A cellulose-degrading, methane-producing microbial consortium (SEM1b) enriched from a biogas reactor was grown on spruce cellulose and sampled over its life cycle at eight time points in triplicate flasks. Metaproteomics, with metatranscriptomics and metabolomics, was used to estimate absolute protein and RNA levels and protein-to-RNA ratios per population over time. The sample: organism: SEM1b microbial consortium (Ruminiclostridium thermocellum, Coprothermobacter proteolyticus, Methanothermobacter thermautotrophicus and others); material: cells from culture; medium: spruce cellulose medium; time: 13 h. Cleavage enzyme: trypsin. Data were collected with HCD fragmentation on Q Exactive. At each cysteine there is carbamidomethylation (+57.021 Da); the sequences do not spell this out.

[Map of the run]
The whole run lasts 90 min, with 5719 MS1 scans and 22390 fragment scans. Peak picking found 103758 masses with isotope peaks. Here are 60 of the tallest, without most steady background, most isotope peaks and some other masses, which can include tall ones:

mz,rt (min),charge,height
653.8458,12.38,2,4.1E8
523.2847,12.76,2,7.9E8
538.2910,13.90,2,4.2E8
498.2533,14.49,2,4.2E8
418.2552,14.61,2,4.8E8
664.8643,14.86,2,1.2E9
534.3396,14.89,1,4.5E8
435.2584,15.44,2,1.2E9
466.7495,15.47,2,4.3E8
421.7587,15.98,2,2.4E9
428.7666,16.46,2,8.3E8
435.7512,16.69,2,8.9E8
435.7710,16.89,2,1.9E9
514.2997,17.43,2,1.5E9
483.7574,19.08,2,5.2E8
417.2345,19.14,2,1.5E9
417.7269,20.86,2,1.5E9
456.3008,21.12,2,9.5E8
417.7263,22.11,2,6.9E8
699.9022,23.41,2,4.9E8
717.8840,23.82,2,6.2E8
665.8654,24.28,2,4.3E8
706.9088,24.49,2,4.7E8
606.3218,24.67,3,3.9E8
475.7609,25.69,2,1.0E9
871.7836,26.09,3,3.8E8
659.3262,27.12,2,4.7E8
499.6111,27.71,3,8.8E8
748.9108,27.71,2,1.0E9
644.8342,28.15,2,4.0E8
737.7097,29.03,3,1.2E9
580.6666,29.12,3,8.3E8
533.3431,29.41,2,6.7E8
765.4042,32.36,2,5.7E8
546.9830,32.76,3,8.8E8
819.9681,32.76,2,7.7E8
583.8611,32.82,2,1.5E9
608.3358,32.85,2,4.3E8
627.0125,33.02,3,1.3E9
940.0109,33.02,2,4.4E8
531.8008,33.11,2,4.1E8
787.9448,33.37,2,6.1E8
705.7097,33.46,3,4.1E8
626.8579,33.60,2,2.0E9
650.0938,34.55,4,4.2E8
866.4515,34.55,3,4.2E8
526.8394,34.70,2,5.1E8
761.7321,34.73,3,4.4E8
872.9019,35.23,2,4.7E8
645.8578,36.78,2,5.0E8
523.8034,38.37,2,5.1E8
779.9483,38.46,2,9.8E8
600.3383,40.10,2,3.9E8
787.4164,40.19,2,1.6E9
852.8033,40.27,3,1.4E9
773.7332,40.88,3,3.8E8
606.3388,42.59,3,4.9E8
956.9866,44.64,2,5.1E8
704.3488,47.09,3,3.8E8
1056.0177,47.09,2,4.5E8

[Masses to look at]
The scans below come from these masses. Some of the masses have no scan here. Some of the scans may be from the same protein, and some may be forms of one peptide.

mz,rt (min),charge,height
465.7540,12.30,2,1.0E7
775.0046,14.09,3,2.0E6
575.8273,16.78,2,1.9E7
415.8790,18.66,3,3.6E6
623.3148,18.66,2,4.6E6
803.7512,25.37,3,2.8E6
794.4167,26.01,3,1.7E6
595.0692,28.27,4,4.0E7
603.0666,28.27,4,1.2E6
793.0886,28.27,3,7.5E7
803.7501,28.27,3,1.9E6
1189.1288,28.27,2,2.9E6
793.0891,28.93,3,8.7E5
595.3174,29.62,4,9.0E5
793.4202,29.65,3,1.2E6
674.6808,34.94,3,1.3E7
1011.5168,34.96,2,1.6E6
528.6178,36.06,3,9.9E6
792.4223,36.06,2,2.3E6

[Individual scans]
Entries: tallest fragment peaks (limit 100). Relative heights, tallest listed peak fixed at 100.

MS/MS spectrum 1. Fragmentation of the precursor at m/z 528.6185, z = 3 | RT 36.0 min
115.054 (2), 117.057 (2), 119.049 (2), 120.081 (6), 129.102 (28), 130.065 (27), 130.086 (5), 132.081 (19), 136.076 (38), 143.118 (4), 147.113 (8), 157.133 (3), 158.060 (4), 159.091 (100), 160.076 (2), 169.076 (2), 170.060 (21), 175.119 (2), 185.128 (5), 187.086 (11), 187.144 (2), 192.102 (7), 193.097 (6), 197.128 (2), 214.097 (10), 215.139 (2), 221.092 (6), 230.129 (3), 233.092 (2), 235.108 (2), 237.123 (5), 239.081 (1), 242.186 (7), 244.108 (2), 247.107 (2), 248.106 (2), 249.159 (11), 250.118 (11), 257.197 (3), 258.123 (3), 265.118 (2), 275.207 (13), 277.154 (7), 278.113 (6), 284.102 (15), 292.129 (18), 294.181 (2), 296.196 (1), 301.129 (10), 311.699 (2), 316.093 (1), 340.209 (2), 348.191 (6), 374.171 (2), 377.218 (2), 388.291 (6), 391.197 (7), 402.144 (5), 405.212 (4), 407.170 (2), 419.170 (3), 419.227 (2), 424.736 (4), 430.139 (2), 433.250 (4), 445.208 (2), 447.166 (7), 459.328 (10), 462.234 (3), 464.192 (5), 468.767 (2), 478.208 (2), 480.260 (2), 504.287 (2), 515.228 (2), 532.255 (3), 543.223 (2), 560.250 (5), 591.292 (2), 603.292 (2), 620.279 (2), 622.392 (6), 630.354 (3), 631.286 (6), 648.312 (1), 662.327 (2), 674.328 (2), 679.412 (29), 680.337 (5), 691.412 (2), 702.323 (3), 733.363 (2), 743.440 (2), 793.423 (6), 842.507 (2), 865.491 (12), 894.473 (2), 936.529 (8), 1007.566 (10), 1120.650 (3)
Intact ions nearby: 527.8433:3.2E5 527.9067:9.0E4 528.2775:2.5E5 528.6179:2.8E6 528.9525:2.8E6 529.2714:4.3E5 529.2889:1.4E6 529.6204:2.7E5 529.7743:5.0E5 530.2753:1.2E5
Annotation: y1 at 147.113; y2 at 275.207; y3 at 388.291; y4 at 459.328; y5 at 622.392; y5++ at 311.699; y6 at 679.412; y6++ at 340.209; y7 at 865.491; y7++ at 433.250; y8 at 936.529; y8++ at 468.767; y9 at 1007.566; y9++ at 504.287; y10 at 1120.650; b2 at 301.129; b3 at 464.192; b5 at 648.312; y1-H2O at 129.102; y1-NH3 at 130.086; y2-H2O at 257.197; y7-NH3++ at 424.736; b2-NH3 at 284.102; b3-NH3 at 447.166; b4-NH3 at 560.250; b5-NH3 at 631.286; b6-NH3 at 702.323; int LA-CO at 157.133; int LA at 185.128; int GY-CO at 193.097; int GY at 221.092; int AW-CO at 230.129; int YA at 235.108; int LK at 242.186; int WG at 244.108; int YL-CO at 249.159; int NY-CO at 250.118; int AW at 258.123; int YL at 277.154; int NY at 278.113; int GYA at 292.129; int YLA at 348.191; int NYL at 391.197; int GYAL at 405.212; int WGY at 407.170; int YLAA at 419.227; int NYLA at 462.234; int AWGY at 478.208; Imm-Y at 136.076; Imm-W at 159.091
Sequence: WNYLAAWGYALKK, very high
Protein: Sulfate ABC transporter, periplasmic sulfate-binding protein (Cthe_2531, A3DIF4, Acetivibrio thermocellus)

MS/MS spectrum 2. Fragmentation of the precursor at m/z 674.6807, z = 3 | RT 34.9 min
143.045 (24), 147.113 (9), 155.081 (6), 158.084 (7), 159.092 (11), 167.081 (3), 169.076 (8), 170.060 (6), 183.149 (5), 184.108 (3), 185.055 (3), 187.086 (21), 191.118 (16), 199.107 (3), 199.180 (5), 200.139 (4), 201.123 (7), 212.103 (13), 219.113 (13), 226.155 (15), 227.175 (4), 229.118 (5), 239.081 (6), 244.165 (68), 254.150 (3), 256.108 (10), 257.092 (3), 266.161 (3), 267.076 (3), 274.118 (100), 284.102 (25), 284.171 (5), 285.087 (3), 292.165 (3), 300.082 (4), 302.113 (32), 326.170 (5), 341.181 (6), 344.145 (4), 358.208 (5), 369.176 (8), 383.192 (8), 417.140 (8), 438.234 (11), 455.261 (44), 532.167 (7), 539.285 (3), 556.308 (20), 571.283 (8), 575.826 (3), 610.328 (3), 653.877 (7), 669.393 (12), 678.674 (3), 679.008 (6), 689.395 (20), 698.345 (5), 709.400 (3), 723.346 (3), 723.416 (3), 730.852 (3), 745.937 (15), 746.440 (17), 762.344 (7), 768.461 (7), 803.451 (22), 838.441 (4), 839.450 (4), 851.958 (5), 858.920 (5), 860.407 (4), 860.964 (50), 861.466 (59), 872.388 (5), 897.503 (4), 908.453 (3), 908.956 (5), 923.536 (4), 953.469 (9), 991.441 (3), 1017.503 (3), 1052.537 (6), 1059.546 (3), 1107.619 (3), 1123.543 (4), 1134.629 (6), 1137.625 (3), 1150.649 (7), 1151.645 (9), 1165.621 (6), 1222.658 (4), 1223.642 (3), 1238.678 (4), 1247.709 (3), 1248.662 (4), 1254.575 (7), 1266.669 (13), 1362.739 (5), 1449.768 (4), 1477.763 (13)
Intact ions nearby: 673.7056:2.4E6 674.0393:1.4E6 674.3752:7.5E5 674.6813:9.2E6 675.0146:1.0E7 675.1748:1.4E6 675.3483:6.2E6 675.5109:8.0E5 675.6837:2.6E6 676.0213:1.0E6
Annotation: y1 at 147.113; y2 at 244.165; y3 at 358.208; y4 at 455.261; y5 at 556.308; y6 at 669.393; y7 at 768.461; y8 at 897.503; y11 at 1150.649; y11++ at 575.826; y12++ at 653.877; y13++ at 689.395; y14++ at 745.937; y15++ at 803.451; y16++ at 860.964; b2 at 302.113; b3 at 417.140; b4 at 532.167; b7 at 872.388; b11 at 1254.575; y2-H2O at 226.155; y3-NH3 at 341.181; y4-NH3 at 438.234; y5-NH3 at 539.285; y16-H2O++ at 851.958; b2-H2O at 284.102; a2 at 274.118; int PG at 155.081; int PN-CO at 184.108; int TP at 199.107; int DL-CO at 201.123; int PN at 212.103; int DL at 229.118; int PGV at 254.150; int DDL at 344.145; int PGVE at 383.192; Imm-W at 159.092; y14++ iso1 at 746.440; y16++ iso1 at 861.466; y11 iso1 at 1151.645
Sequence: DWDDLARPGVEVITPNPK, very high
Protein: Sulfate ABC transporter, periplasmic sulfate-binding protein (Cthe_2531, A3DIF4, Acetivibrio thermocellus)

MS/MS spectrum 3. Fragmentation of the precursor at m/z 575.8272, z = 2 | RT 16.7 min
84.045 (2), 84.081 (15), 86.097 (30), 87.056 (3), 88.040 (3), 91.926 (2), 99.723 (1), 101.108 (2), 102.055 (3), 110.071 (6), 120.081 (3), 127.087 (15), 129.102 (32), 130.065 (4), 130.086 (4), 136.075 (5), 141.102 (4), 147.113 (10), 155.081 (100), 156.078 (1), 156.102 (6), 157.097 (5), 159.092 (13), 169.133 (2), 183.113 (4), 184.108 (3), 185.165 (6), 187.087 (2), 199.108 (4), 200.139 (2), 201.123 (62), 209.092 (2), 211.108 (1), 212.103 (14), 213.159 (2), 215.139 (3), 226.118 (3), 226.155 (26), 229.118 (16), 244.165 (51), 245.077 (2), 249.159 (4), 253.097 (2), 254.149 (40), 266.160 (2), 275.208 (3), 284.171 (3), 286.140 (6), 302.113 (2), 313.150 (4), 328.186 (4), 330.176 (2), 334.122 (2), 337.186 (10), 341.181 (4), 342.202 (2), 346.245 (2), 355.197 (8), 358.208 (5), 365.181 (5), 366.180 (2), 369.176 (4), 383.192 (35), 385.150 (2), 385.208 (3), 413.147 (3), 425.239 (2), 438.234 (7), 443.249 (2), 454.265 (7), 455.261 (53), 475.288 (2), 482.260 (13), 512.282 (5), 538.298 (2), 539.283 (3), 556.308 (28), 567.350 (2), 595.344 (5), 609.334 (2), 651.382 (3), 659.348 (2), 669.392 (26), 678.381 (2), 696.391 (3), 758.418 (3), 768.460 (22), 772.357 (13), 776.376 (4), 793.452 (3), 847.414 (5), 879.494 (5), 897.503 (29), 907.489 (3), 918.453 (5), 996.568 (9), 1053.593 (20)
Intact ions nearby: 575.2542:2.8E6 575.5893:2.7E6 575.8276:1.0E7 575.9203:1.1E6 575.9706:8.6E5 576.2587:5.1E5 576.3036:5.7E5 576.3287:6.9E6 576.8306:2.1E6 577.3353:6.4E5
Relative to scan 2, this peptide measures about 871.38 Da lighter. Shared peaks include scan 2's y1, y2, y3, y4, y5, y6, y7 and y8. Moved by the same mass: that scan's b11 to 383.192 (b4 here).
Annotation: y1 at 147.113; y2 at 244.165; y3 at 358.208; y4 at 455.261; y5 at 556.308; y6 at 669.392; y7 at 768.460; y8 at 897.503; y9 at 996.568; y10 at 1053.593; b2 at 155.081; b3 at 254.149; b4 at 383.192; b5 at 482.260; b6 at 595.344; b7 at 696.391; b9 at 907.489; y1-H2O at 129.102; y1-NH3 at 130.086; y3-NH3 at 341.181; y4-NH3 at 438.234; y5-H2O at 538.298; y5-NH3 at 539.283; y6-H2O at 651.382; y8-H2O at 879.494; b4-H2O at 365.181; b7-H2O at 678.381; a2 at 127.087; a3 at 226.155; a4 at 355.197; a5 at 454.265; a6 at 567.350; int GV at 157.097; int PN-CO at 184.108; int VI-CO at 185.165; int TP at 199.108; int VE-CO at 201.123; int VE-H2O at 211.108; int PN at 212.103; int VI at 213.159; int IT at 215.139; int VE at 229.118; int GVE at 286.140; int TPN at 313.150; int VEV at 328.186; int EVI at 342.202; int GVEV at 385.208; int EVIT at 443.249; Imm-E-H2O at 84.045; Imm-K-NH3 at 84.081; Imm-L/I at 86.097; Imm-N at 87.056; Imm-K at 101.108; Imm-E at 102.055
Sequence: PGVEVITPNPK, very high
Protein: Sulfate ABC transporter, periplasmic sulfate-binding protein (Cthe_2531, A3DIF4, Acetivibrio thermocellus)

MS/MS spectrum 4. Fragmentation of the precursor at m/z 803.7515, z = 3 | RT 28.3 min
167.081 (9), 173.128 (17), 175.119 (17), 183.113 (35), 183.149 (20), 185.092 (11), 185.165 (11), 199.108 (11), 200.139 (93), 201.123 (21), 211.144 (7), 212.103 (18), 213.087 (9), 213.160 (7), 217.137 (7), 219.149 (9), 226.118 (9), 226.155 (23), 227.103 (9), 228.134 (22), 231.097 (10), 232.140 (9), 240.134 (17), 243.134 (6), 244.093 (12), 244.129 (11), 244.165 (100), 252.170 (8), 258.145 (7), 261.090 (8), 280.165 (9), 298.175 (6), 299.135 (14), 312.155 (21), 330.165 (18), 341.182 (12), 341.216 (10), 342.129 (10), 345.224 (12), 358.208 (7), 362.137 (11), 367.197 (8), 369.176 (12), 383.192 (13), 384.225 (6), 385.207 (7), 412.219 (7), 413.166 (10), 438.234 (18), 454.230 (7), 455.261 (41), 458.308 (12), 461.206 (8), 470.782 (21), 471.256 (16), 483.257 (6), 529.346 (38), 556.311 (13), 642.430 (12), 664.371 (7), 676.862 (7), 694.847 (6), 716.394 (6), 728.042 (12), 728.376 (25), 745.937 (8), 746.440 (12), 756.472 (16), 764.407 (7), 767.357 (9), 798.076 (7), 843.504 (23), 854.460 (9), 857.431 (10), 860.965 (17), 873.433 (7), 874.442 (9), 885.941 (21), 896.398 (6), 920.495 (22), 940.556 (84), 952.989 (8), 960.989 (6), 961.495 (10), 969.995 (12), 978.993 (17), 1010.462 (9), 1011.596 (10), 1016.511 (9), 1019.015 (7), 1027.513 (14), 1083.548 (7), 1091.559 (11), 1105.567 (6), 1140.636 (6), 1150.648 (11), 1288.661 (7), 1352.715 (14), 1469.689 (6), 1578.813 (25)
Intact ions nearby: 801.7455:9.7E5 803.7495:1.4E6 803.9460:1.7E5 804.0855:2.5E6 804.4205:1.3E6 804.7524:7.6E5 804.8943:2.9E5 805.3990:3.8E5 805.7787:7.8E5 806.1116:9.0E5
Against scan 2, the neutral mass is about 387.21 Da heavier. Recurring here: that scan's y2, y3, y4, y5, y11, y14++ and y16++.
Annotation: y2 at 244.165; y3 at 358.208; y4 at 455.261; y5 at 556.311; y11 at 1150.648; y14++ at 745.937; y16++ at 860.965; y17++ at 969.995; y18++ at 1027.513; y19++ at 1091.559; y19+++ at 728.042; b2 at 228.134; b4 at 471.256; b19++ at 1083.548; y2-H2O at 226.155; y3-NH3 at 341.182; y4-NH3 at 438.234; y17-H2O++ at 960.989; b4-NH3 at 454.230; a2 at 200.139; parent-NH3+++ at 798.076; int PGVE at 383.192; int GVEV at 385.207; y19+++ iso1 at 728.376; y14++ iso1 at 746.440; y17-H2O++ iso1 at 961.495
Sequence: NIKDW(diox)DDLARPGVEVITPNPK, high
Protein: Sulfate ABC transporter, periplasmic sulfate-binding protein (Cthe_2531, A3DIF4, Acetivibrio thermocellus)

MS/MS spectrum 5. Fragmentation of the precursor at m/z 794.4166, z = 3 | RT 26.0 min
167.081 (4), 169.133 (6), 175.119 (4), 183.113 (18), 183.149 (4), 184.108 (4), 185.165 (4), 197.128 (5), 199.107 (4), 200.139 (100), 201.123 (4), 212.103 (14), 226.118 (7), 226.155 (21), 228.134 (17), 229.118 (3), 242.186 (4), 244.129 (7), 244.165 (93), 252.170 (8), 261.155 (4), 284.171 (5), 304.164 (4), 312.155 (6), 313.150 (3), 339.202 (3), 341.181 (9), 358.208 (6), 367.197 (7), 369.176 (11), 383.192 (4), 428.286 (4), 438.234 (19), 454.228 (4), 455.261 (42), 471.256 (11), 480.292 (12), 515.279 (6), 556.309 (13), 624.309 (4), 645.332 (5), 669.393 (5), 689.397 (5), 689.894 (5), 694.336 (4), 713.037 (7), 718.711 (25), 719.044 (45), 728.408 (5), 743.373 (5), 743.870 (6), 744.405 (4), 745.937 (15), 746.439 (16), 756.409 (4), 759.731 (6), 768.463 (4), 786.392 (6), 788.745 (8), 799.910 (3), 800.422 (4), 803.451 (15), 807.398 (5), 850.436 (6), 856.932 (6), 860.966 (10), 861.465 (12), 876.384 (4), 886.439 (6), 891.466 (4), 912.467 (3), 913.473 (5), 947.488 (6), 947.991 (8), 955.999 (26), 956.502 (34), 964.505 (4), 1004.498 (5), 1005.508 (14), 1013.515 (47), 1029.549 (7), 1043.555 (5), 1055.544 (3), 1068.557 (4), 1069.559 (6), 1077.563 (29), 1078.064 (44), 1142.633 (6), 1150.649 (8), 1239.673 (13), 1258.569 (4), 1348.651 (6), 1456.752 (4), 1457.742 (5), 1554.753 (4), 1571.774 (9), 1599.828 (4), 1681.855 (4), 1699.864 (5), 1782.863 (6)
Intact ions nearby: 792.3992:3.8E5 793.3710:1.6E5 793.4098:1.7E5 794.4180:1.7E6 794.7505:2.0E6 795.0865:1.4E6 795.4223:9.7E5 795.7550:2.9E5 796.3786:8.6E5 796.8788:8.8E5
Compared with scan 4, the neutral mass is about 28.00 Da lighter. The peaks in common include that scan's b4, y2, y3, y4, y5, y11, y14++ and y16++. Moved by the same mass, divided by the ion's charge: that scan's y17++ to 955.999, y18++ to 1013.515, y19++ to 1077.563, y19+++ to 718.711.
Annotation: y2 at 244.165; y3 at 358.208; y4 at 455.261; y5 at 556.309; y6 at 669.393; y7 at 768.463; y11 at 1150.649; y13++ at 689.397; y14++ at 745.937; y15++ at 803.451; y16++ at 860.966; y17++ at 955.999; y18++ at 1013.515; y19++ at 1077.563; y19+++ at 718.711; y20+++ at 756.409; b2 at 228.134; b4 at 471.256; b14++ at 807.398; b15++ at 856.932; b16++ at 913.473; y2-H2O at 226.155; y3-NH3 at 341.181; y4-NH3 at 438.234; y17-NH3++ at 947.488; y19-H2O++ at 1068.557; b3-NH3 at 339.202; b4-NH3 at 454.228; a2 at 200.139; parent-NH3+++ at 788.745; int PN-CO at 184.108; int TP at 199.107; int DL-CO at 201.123; int PN at 212.103; int DL at 229.118; int IK at 242.186; int KD at 244.129; int TPN at 313.150; int PGVE at 383.192; y13++ iso1 at 689.894; y19+++ iso1 at 719.044; y14++ iso1 at 746.439; y16++ iso1 at 861.465; y17-NH3++ iso1 at 947.991; y17++ iso1 at 956.502; y19++ iso1 at 1078.064
Sequence: NIKDW(kyn)DDLARPGVEVITPNPK, high
Protein: Sulfate ABC transporter, periplasmic sulfate-binding protein (Cthe_2531, A3DIF4, Acetivibrio thermocellus)

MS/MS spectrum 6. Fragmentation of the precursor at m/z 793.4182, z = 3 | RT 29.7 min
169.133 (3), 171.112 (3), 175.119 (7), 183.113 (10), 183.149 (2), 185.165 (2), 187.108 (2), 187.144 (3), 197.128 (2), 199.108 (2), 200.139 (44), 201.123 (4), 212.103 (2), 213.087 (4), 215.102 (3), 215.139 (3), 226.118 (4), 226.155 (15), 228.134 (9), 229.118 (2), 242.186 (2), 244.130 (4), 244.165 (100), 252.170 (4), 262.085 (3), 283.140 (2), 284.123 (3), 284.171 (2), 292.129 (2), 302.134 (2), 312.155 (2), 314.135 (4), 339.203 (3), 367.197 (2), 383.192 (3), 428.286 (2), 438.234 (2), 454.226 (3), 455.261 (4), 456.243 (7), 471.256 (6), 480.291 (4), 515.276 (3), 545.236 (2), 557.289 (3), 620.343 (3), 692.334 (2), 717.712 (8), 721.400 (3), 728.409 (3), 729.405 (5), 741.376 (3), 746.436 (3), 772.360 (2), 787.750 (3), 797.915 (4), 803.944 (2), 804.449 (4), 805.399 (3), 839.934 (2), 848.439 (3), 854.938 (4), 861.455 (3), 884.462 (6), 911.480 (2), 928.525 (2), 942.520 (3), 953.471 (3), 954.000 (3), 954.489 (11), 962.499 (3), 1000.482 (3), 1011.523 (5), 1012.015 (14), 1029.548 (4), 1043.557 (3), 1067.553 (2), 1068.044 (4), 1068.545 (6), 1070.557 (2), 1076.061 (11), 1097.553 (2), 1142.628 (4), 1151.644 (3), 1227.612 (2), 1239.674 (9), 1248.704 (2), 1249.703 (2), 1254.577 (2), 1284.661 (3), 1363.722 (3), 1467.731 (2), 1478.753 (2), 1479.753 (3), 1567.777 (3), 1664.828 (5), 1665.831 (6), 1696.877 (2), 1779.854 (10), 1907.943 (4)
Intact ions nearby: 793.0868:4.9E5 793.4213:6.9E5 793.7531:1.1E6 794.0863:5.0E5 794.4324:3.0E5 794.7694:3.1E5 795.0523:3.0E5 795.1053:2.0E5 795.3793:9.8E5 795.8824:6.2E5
Relative to scan 5, the neutral mass is about 3.00 Da lighter. The peaks in common include scan 5's b2, b4 and y2. Shifted by that mass, divided by the ion's charge: that scan's y17++ to 954.489, y18++ to 1012.015, y19++ to 1076.061, y19+++ to 717.712.
Annotation: y2 at 244.165; y4 at 456.243; y5 at 557.289; y11 at 1151.644; y14++ at 746.436; y15++ at 803.944; y16++ at 861.455; y17++ at 954.489; y18++ at 1012.015; y19++ at 1076.061; y19+++ at 717.712; b2 at 228.134; b4 at 471.256; b6 at 772.360; b8 at 1000.482; b10 at 1227.612; b14++ at 805.399; b15++ at 854.938; b16++ at 911.480; b19++ at 1068.044; y2-H2O at 226.155; y4-H2O at 438.234; y19-NH3++ at 1067.553; b3-NH3 at 339.203; b4-NH3 at 454.226; b17-NH3++ at 953.471; a2 at 200.139; parent-NH3+++ at 787.750; int TP-CO at 171.112; int IT-CO at 187.144; int IT-H2O at 197.128; int TP at 199.108; int DL-CO at 201.123; int PN(deam) at 213.087; int IT at 215.139; int DL at 229.118; int IK at 242.186; int KD at 244.130; int TPN(deam) at 314.135; int PGVE at 383.192; int KDWD at 545.236; y15++ iso1 at 804.449; b19++ iso1 at 1068.545
Sequence: NIKDWDDLARPGVEVITPN(deam)PK, high
Protein: Sulfate ABC transporter, periplasmic sulfate-binding protein (Cthe_2531, A3DIF4, Acetivibrio thermocellus)

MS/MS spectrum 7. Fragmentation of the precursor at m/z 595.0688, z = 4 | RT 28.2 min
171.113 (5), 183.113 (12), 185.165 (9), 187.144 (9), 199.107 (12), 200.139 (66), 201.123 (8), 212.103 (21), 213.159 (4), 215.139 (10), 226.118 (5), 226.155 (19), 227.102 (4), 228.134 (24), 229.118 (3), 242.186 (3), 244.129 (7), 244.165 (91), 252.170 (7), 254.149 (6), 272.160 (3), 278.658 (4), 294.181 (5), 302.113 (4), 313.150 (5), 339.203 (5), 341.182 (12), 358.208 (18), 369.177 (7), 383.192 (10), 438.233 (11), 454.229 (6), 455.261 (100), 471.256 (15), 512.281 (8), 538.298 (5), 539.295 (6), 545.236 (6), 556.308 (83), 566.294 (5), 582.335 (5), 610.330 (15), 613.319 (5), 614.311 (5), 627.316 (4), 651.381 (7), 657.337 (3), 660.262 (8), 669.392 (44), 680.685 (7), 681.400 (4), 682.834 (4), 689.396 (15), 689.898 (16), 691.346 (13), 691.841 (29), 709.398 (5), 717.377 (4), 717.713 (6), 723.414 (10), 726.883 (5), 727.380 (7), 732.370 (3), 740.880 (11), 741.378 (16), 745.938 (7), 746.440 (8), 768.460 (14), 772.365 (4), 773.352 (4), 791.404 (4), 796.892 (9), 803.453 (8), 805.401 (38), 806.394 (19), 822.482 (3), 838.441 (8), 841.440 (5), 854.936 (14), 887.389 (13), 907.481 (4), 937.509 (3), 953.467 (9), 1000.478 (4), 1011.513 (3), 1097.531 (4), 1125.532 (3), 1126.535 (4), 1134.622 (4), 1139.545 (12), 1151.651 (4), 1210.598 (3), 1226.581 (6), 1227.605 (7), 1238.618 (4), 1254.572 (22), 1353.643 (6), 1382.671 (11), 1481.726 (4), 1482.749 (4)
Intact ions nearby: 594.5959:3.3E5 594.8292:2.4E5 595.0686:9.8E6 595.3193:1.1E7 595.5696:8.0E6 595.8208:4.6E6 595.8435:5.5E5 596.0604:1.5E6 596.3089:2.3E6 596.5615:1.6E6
Against scan 6, the neutral mass is about 0.99 Da lighter. The peaks in common include that scan's b2, b4, b6, b8, b10, b14++, b15++ and y2. Shifted by that mass, divided by the ion's charge: scan 6's y4 to 455.261, y5 to 556.308, y14++ to 745.938, y15++ to 803.453, y18++ to 1011.513.
Annotation: y2 at 244.165; y3 at 358.208; y4 at 455.261; y5 at 556.308; y5++ at 278.658; y6 at 669.392; y7 at 768.460; y13++ at 689.396; y14++ at 745.938; y15++ at 803.453; y18++ at 1011.513; y19+++ at 717.377; b2 at 228.134; b4 at 471.256; b5 at 657.337; b6 at 772.365; b7 at 887.389; b8 at 1000.478; b10 at 1227.605; b10++ at 614.311; b12++ at 691.346; b13++ at 740.880; b14++ at 805.401; b15++ at 854.936; y2-H2O at 226.155; y3-NH3 at 341.182; y4-NH3 at 438.233; y5-H2O at 538.298; y6-H2O at 651.381; b3-NH3 at 339.203; b4-NH3 at 454.229; b12-NH3++ at 682.834; b13-NH3++ at 732.370; b14-NH3++ at 796.892; a2 at 200.139; int TP-CO at 171.113; int VI-CO at 185.165; int IT-CO at 187.144; int TP at 199.107; int DL-CO at 201.123; int PN at 212.103; int VI at 213.159; int IT at 215.139; int DL at 229.118; int IK at 242.186; int KD at 244.129; int PGV at 254.149; int DW at 302.113; int TPN at 313.150; int PGVE at 383.192; int KDWD at 545.236; y13++ iso1 at 689.898; y19+++ iso1 at 717.713; b13++ iso1 at 741.378; y14++ iso1 at 746.440
Sequence: NIKDWDDLARPGVEVITPNPK, very high
Protein: Sulfate ABC transporter, periplasmic sulfate-binding protein (Cthe_2531, A3DIF4, Acetivibrio thermocellus)

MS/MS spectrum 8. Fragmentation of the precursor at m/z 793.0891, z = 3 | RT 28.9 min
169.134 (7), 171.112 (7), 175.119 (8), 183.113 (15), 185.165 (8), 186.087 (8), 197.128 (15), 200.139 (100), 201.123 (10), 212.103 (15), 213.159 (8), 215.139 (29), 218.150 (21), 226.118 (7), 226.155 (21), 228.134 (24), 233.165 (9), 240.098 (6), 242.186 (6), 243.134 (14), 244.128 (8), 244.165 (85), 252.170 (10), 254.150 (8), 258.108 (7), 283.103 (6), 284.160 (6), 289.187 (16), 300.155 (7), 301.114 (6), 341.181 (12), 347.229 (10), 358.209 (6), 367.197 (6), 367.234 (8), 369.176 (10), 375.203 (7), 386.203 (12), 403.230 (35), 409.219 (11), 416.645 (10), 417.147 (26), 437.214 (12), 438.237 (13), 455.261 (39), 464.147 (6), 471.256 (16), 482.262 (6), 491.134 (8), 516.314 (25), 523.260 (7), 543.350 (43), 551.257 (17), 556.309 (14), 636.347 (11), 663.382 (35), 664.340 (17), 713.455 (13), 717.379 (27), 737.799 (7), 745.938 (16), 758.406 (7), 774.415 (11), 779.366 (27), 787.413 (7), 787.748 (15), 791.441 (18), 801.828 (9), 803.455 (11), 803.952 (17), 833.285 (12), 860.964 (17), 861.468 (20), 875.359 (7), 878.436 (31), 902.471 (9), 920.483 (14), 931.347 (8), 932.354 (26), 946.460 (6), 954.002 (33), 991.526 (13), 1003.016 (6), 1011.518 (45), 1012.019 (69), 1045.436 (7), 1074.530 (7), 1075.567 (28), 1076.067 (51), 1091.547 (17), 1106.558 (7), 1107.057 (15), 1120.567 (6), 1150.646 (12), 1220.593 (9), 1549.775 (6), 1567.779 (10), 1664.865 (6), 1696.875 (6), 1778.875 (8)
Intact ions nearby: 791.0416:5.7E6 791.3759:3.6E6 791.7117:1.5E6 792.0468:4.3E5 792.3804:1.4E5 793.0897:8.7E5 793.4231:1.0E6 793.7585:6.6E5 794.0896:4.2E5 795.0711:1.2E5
Same neutral mass as scan 7, in a different charge state. Shared peaks include scan 7's y2, y3, y4, y5, y14++, y15++, y18++ and y19+++.
Annotation: y2 at 244.165; y3 at 358.209; y4 at 455.261; y5 at 556.309; y11 at 1150.646; y14++ at 745.938; y15++ at 803.455; y16++ at 860.964; y17++ at 954.002; y18++ at 1011.518; y19++ at 1075.567; y19+++ at 717.379; b2 at 228.134; b4 at 471.256; y2-H2O at 226.155; y3-NH3 at 341.181; y4-NH3 at 438.237; b16-H2O++ at 902.471; a2 at 200.139; parent-NH3+++ at 787.413; int PGV at 254.150; int DLA at 300.155; int PGVEV at 482.262; parent-NH3+++ iso1 at 787.748; y15++ iso1 at 803.952; y16++ iso1 at 861.468; y18++ iso1 at 1012.019; y19++ iso1 at 1076.067
Sequence: NIKDWDDLARPGVEVITPNPK, very high
Protein: Sulfate ABC transporter, periplasmic sulfate-binding protein (Cthe_2531, A3DIF4, Acetivibrio thermocellus)

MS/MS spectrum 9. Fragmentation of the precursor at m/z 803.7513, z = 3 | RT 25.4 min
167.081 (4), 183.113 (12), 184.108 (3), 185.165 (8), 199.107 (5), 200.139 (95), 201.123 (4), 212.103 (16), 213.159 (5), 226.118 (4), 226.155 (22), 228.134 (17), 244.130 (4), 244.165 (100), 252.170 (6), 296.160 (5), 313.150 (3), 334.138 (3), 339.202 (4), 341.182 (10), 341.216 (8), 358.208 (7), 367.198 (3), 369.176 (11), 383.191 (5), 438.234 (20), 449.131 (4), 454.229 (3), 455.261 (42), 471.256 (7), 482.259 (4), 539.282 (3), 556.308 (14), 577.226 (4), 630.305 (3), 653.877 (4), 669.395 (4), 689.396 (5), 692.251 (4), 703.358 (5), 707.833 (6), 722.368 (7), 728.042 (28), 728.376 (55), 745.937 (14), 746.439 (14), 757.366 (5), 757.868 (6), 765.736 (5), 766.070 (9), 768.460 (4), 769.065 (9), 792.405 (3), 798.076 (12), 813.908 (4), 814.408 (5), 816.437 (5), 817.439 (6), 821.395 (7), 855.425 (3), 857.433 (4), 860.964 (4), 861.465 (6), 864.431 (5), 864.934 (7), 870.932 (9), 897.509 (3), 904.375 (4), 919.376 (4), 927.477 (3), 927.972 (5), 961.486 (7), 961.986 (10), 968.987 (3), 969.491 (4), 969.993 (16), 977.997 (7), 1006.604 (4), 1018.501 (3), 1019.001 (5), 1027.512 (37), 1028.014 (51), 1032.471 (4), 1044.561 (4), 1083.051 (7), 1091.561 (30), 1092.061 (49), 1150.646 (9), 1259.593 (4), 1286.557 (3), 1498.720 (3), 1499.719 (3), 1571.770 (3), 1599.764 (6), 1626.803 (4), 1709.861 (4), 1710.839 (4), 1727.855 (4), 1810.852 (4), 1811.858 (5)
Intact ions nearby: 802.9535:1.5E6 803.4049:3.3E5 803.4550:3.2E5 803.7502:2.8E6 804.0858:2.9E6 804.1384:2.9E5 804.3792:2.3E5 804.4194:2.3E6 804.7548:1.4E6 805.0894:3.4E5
Same precursor as scan 4, but 3 min earlier. The peaks in common include that scan's y5, y11, y14++, y16++, y17++, y18++, y19++ and y19+++.
Annotation: y2 at 244.165; y3 at 358.208; y4 at 455.261; y5 at 556.308; y6 at 669.395; y7 at 768.460; y8 at 897.509; y11 at 1150.646; y12++ at 653.877; y13++ at 689.396; y14++ at 745.937; y16++ at 860.964; y17++ at 969.993; y18++ at 1027.512; y19++ at 1091.561; y19+++ at 728.042; y20+++ at 765.736; b2 at 228.134; b4 at 471.256; b7 at 919.376; b8 at 1032.471; b10 at 1259.593; b10++ at 630.305; b14++ at 821.395; b15++ at 870.932; b16++ at 927.477; b17++ at 977.997; y2-H2O at 226.155; y3-NH3 at 341.182; y4-NH3 at 438.234; y5-NH3 at 539.282; y17-NH3++ at 961.486; y18-H2O++ at 1018.501; y18-NH3++ at 1019.001; y19-NH3++ at 1083.051; b3-NH3 at 339.202; b4-NH3 at 454.229; b17-H2O++ at 968.987; b17-NH3++ at 969.491; a2 at 200.139; parent-NH3+++ at 798.076; int PN-CO at 184.108; int VI-CO at 185.165; int TP at 199.107; int PN at 212.103; int VI at 213.159; int KD at 244.130; int TPN at 313.150; int PGVE at 383.191; int DW(diox)D at 449.131; int PGVEV at 482.259; int KDW(diox)D at 577.226; y19+++ iso1 at 728.376; y14++ iso1 at 746.439; y20+++ iso1 at 766.070; y16++ iso1 at 861.465; b16++ iso1 at 927.972; y17-NH3++ iso1 at 961.986; y18++ iso1 at 1028.014; y19++ iso1 at 1092.061
Sequence: NIKDW(diox)DDLARPGVEVITPNPK, high
Protein: Sulfate ABC transporter, periplasmic sulfate-binding protein (Cthe_2531, A3DIF4, Acetivibrio thermocellus)

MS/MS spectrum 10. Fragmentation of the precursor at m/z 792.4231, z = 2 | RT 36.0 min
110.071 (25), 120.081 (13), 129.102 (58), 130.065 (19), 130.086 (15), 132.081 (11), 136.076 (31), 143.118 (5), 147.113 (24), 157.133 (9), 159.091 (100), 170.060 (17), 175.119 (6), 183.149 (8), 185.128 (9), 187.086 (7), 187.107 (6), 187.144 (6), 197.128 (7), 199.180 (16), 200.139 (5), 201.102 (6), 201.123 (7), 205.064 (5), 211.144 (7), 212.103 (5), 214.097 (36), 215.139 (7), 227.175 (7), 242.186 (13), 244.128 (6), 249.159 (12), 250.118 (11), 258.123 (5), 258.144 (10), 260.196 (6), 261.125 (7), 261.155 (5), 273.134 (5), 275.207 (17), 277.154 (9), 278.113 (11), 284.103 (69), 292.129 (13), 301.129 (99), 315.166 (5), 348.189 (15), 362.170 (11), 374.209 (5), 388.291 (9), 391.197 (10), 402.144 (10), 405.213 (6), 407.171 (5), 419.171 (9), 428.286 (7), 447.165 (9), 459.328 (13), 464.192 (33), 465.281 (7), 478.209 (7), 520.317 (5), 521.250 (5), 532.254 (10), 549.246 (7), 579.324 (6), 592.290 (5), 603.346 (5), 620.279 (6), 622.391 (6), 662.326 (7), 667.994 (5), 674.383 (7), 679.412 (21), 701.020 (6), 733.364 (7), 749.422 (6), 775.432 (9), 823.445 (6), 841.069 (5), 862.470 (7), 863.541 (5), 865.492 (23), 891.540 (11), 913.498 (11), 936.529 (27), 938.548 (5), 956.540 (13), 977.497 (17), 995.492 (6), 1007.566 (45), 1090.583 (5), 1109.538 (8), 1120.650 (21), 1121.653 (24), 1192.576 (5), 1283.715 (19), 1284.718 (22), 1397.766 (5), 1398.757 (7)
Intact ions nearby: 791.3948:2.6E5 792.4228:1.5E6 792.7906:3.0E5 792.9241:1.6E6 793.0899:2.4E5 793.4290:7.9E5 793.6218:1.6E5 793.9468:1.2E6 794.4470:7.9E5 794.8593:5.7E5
Same neutral mass as scan 1, at another charge and at about the same time. The peaks in common include that scan's y3, y4, y5, y6, y7, y8, y9 and y10.
Annotation: y1 at 147.113; y2 at 275.207; y3 at 388.291; y4 at 459.328; y5 at 622.391; y6 at 679.412; y7 at 865.492; y8 at 936.529; y9 at 1007.566; y10 at 1120.650; y11 at 1283.715; y12 at 1397.766; b2 at 301.129; b3 at 464.192; y1-H2O at 129.102; y1-NH3 at 130.086; b2-NH3 at 284.103; b3-NH3 at 447.165; a2 at 273.134; int LA-CO at 157.133; int LA at 185.128; int LK at 242.186; int YL-CO at 249.159; int NY-CO at 250.118; int AW at 258.123; int YL at 277.154; int NY at 278.113; int GYA at 292.129; int YLA at 348.189; int NYL at 391.197; int GYAL at 405.213; int WGY at 407.171; int AWGY at 478.209; Imm-Y at 136.076; Imm-W at 159.091; y10 iso1 at 1121.653; y11 iso1 at 1284.718; y12 iso1 at 1398.757
Sequence: WNYLAAWGYALKK, very high
Protein: Sulfate ABC transporter, periplasmic sulfate-binding protein (Cthe_2531, A3DIF4, Acetivibrio thermocellus)

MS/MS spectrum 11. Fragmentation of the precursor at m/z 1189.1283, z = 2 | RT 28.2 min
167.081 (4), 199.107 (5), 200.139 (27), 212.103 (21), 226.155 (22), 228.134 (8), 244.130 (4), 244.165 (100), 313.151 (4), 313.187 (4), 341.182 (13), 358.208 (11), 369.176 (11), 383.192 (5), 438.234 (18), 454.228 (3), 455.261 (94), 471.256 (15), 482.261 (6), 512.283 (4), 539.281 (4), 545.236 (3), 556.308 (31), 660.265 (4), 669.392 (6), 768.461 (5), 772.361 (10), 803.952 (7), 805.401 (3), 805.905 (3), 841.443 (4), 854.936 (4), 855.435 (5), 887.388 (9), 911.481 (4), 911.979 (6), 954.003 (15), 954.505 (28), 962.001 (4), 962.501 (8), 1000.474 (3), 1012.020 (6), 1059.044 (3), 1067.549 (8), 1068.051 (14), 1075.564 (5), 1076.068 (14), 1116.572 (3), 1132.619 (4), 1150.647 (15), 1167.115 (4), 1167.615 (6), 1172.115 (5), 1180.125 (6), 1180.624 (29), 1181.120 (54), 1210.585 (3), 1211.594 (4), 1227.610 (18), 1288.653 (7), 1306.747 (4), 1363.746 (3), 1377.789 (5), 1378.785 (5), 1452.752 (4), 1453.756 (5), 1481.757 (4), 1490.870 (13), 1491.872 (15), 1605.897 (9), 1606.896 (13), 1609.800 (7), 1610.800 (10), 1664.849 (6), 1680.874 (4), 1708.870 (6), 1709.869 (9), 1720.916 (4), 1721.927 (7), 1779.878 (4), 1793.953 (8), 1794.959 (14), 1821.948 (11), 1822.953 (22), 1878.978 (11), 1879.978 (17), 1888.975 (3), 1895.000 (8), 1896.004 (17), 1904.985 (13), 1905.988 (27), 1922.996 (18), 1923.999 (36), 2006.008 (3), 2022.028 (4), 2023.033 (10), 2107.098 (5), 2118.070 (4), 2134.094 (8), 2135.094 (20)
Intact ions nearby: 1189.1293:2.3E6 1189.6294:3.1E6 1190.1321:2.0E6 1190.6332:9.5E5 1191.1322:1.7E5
Same neutral mass as scan 8, in a different charge state. Shared peaks include that scan's b4, y2, y3, y4, y5, y11, y17++ and y19++.
Annotation: y2 at 244.165; y3 at 358.208; y4 at 455.261; y5 at 556.308; y6 at 669.392; y7 at 768.461; y11 at 1150.647; y12 at 1306.747; y13 at 1377.789; y14 at 1490.870; y15 at 1605.897; y16 at 1720.916; y17++ at 954.003; y18 at 2022.028; y19++ at 1075.564; b2 at 228.134; b4 at 471.256; b6 at 772.361; b7 at 887.388; b8 at 1000.474; b10 at 1227.610; b14 at 1609.800; b14++ at 805.401; b15 at 1708.870; b15++ at 854.936; b16 at 1821.948; b16++ at 911.481; b17 at 1922.996; b17++ at 962.001; b19 at 2134.094; b19++ at 1067.549; y2-H2O at 226.155; y3-NH3 at 341.182; y4-NH3 at 438.234; y5-NH3 at 539.281; y17-H2O at 1888.975; b4-NH3 at 454.228; b10-NH3 at 1210.585; b17-H2O at 1904.985; b19-NH3++ at 1059.044; a2 at 200.139; a15 at 1680.874; a16 at 1793.953; a17 at 1895.000; parent-H2O++ at 1180.125; parent-NH3++ at 1180.624; int TP at 199.107; int PN at 212.103; int KD at 244.130; int TPN at 313.151; int PGVE at 383.192; int PGVEV at 482.261; int KDWD at 545.236; b14++ iso1 at 805.905; b15++ iso1 at 855.435; b16++ iso1 at 911.979; y17++ iso1 at 954.505; b17++ iso1 at 962.501; b19++ iso1 at 1068.051; parent-NH3++ iso1 at 1181.120; b10-NH3 iso1 at 1211.594; y13 iso1 at 1378.785; y14 iso1 at 1491.872; y15 iso1 at 1606.896; b14 iso1 at 1610.800; b15 iso1 at 1709.869; y16 iso1 at 1721.927; a16 iso1 at 1794.959; b16 iso1 at 1822.953; a17 iso1 at 1896.004; b17-H2O iso1 at 1905.988; b17 iso1 at 1923.999; b19 iso1 at 2135.094
Sequence: NIKDWDDLARPGVEVITPNPK, very high
Protein: Sulfate ABC transporter, periplasmic sulfate-binding protein (Cthe_2531, A3DIF4, Acetivibrio thermocellus)

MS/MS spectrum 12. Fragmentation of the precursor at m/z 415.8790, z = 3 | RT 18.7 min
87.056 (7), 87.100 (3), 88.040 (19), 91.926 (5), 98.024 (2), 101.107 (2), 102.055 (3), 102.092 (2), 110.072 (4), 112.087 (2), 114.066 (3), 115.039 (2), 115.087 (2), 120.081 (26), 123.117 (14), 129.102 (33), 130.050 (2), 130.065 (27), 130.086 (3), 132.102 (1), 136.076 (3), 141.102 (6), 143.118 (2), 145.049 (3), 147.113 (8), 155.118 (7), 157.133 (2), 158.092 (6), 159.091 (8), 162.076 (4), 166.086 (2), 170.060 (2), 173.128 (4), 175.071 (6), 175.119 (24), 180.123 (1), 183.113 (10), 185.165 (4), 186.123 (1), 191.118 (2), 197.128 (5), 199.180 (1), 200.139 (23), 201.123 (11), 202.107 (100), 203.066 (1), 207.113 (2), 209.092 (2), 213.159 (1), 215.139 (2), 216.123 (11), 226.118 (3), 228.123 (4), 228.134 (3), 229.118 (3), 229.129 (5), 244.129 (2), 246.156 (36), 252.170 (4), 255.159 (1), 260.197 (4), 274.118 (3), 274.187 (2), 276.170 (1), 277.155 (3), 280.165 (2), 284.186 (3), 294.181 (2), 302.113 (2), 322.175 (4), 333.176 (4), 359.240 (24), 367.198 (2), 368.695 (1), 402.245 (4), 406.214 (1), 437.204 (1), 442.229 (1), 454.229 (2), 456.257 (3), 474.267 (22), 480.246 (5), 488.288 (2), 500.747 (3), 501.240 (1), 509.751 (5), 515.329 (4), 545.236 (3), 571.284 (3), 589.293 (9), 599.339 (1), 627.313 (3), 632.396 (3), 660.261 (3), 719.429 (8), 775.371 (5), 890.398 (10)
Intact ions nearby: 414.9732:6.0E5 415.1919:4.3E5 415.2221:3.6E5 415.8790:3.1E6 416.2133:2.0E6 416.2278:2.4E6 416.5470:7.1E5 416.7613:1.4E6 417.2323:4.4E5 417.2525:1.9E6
Against scan 11, this peptide measures about 1131.63 Da lighter. Recurring here: scan 11's b2. Shifted by that mass: that scan's y12 to 175.119 (y1 here), y13 to 246.156 (y2 here), y14 to 359.240 (y3 here), y15 to 474.267 (y4 here), y16 to 589.293 (y5 here).
Annotation: y1 at 175.119; y2 at 246.156; y3 at 359.240; y3++ at 180.123; y4 at 474.267; y5 at 589.293; y6 at 775.371; y7 at 890.398; y8++ at 509.751; b2 at 228.134; y1-NH3 at 158.092; y2-NH3 at 229.129; y4-H2O at 456.257; y5-H2O at 571.284; y8-NH3++ at 501.240; b4-NH3 at 454.229; a1 at 87.056; a2 at 200.139; int KDWD at 545.236; Imm-D at 88.040; Imm-K at 101.107; Imm-R-NH3 at 112.087; Imm-W at 159.091
Sequence: NIKDWDDLAR, very high
Protein: Sulfate ABC transporter, periplasmic sulfate-binding protein (Cthe_2531, A3DIF4, Acetivibrio thermocellus)

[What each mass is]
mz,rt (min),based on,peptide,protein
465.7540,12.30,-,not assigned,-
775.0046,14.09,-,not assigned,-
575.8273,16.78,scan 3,PGVEVITPNPK,"Sulfate ABC transporter, periplasmic sulfate-binding protein (A3DIF4)"
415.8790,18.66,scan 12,NIKDWDDLAR,"Sulfate ABC transporter, periplasmic sulfate-binding protein (A3DIF4)"
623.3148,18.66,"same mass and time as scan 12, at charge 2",NIKDWDDLAR,"Sulfate ABC transporter, periplasmic sulfate-binding protein (A3DIF4)"
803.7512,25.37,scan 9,NIKDW(diox)DDLARPGVEVITPNPK,"Sulfate ABC transporter, periplasmic sulfate-binding protein (A3DIF4)"
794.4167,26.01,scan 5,NIKDW(kyn)DDLARPGVEVITPNPK,"Sulfate ABC transporter, periplasmic sulfate-binding protein (A3DIF4)"
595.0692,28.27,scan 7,NIKDWDDLARPGVEVITPNPK,"Sulfate ABC transporter, periplasmic sulfate-binding protein (A3DIF4)"
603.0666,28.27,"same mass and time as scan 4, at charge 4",NIKDW(diox)DDLARPGVEVITPNPK,"Sulfate ABC transporter, periplasmic sulfate-binding protein (A3DIF4)"
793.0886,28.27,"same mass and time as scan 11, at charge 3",NIKDWDDLARPGVEVITPNPK,"Sulfate ABC transporter, periplasmic sulfate-binding protein (A3DIF4)"
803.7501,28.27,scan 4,NIKDW(diox)DDLARPGVEVITPNPK,"Sulfate ABC transporter, periplasmic sulfate-binding protein (A3DIF4)"
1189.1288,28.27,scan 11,NIKDWDDLARPGVEVITPNPK,"Sulfate ABC transporter, periplasmic sulfate-binding protein (A3DIF4)"
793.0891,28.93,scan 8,NIKDWDDLARPGVEVITPNPK,"Sulfate ABC transporter, periplasmic sulfate-binding protein (A3DIF4)"
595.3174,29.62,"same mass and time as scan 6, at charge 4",NIKDWDDLARPGVEVITPN(deam)PK,"Sulfate ABC transporter, periplasmic sulfate-binding protein (A3DIF4)"
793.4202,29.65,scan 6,NIKDWDDLARPGVEVITPN(deam)PK,"Sulfate ABC transporter, periplasmic sulfate-binding protein (A3DIF4)"
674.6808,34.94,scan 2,DWDDLARPGVEVITPNPK,"Sulfate ABC transporter, periplasmic sulfate-binding protein (A3DIF4)"
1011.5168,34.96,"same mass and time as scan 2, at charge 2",DWDDLARPGVEVITPNPK,"Sulfate ABC transporter, periplasmic sulfate-binding protein (A3DIF4)"
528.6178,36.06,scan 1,WNYLAAWGYALKK,"Sulfate ABC transporter, periplasmic sulfate-binding protein (A3DIF4)"
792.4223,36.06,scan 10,WNYLAAWGYALKK,"Sulfate ABC transporter, periplasmic sulfate-binding protein (A3DIF4)"

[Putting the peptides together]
- Scans 1, 2, 3, 4, 5, 6, 7, 8, 9, 10, 11 and 12: 5 peptides of Sulfate ABC transporter, periplasmic sulfate-binding protein (Cthe_2531, A3DIF4, Acetivibrio thermocellus). These scans cover residues 153-173 and 180-192 of its 356 residues.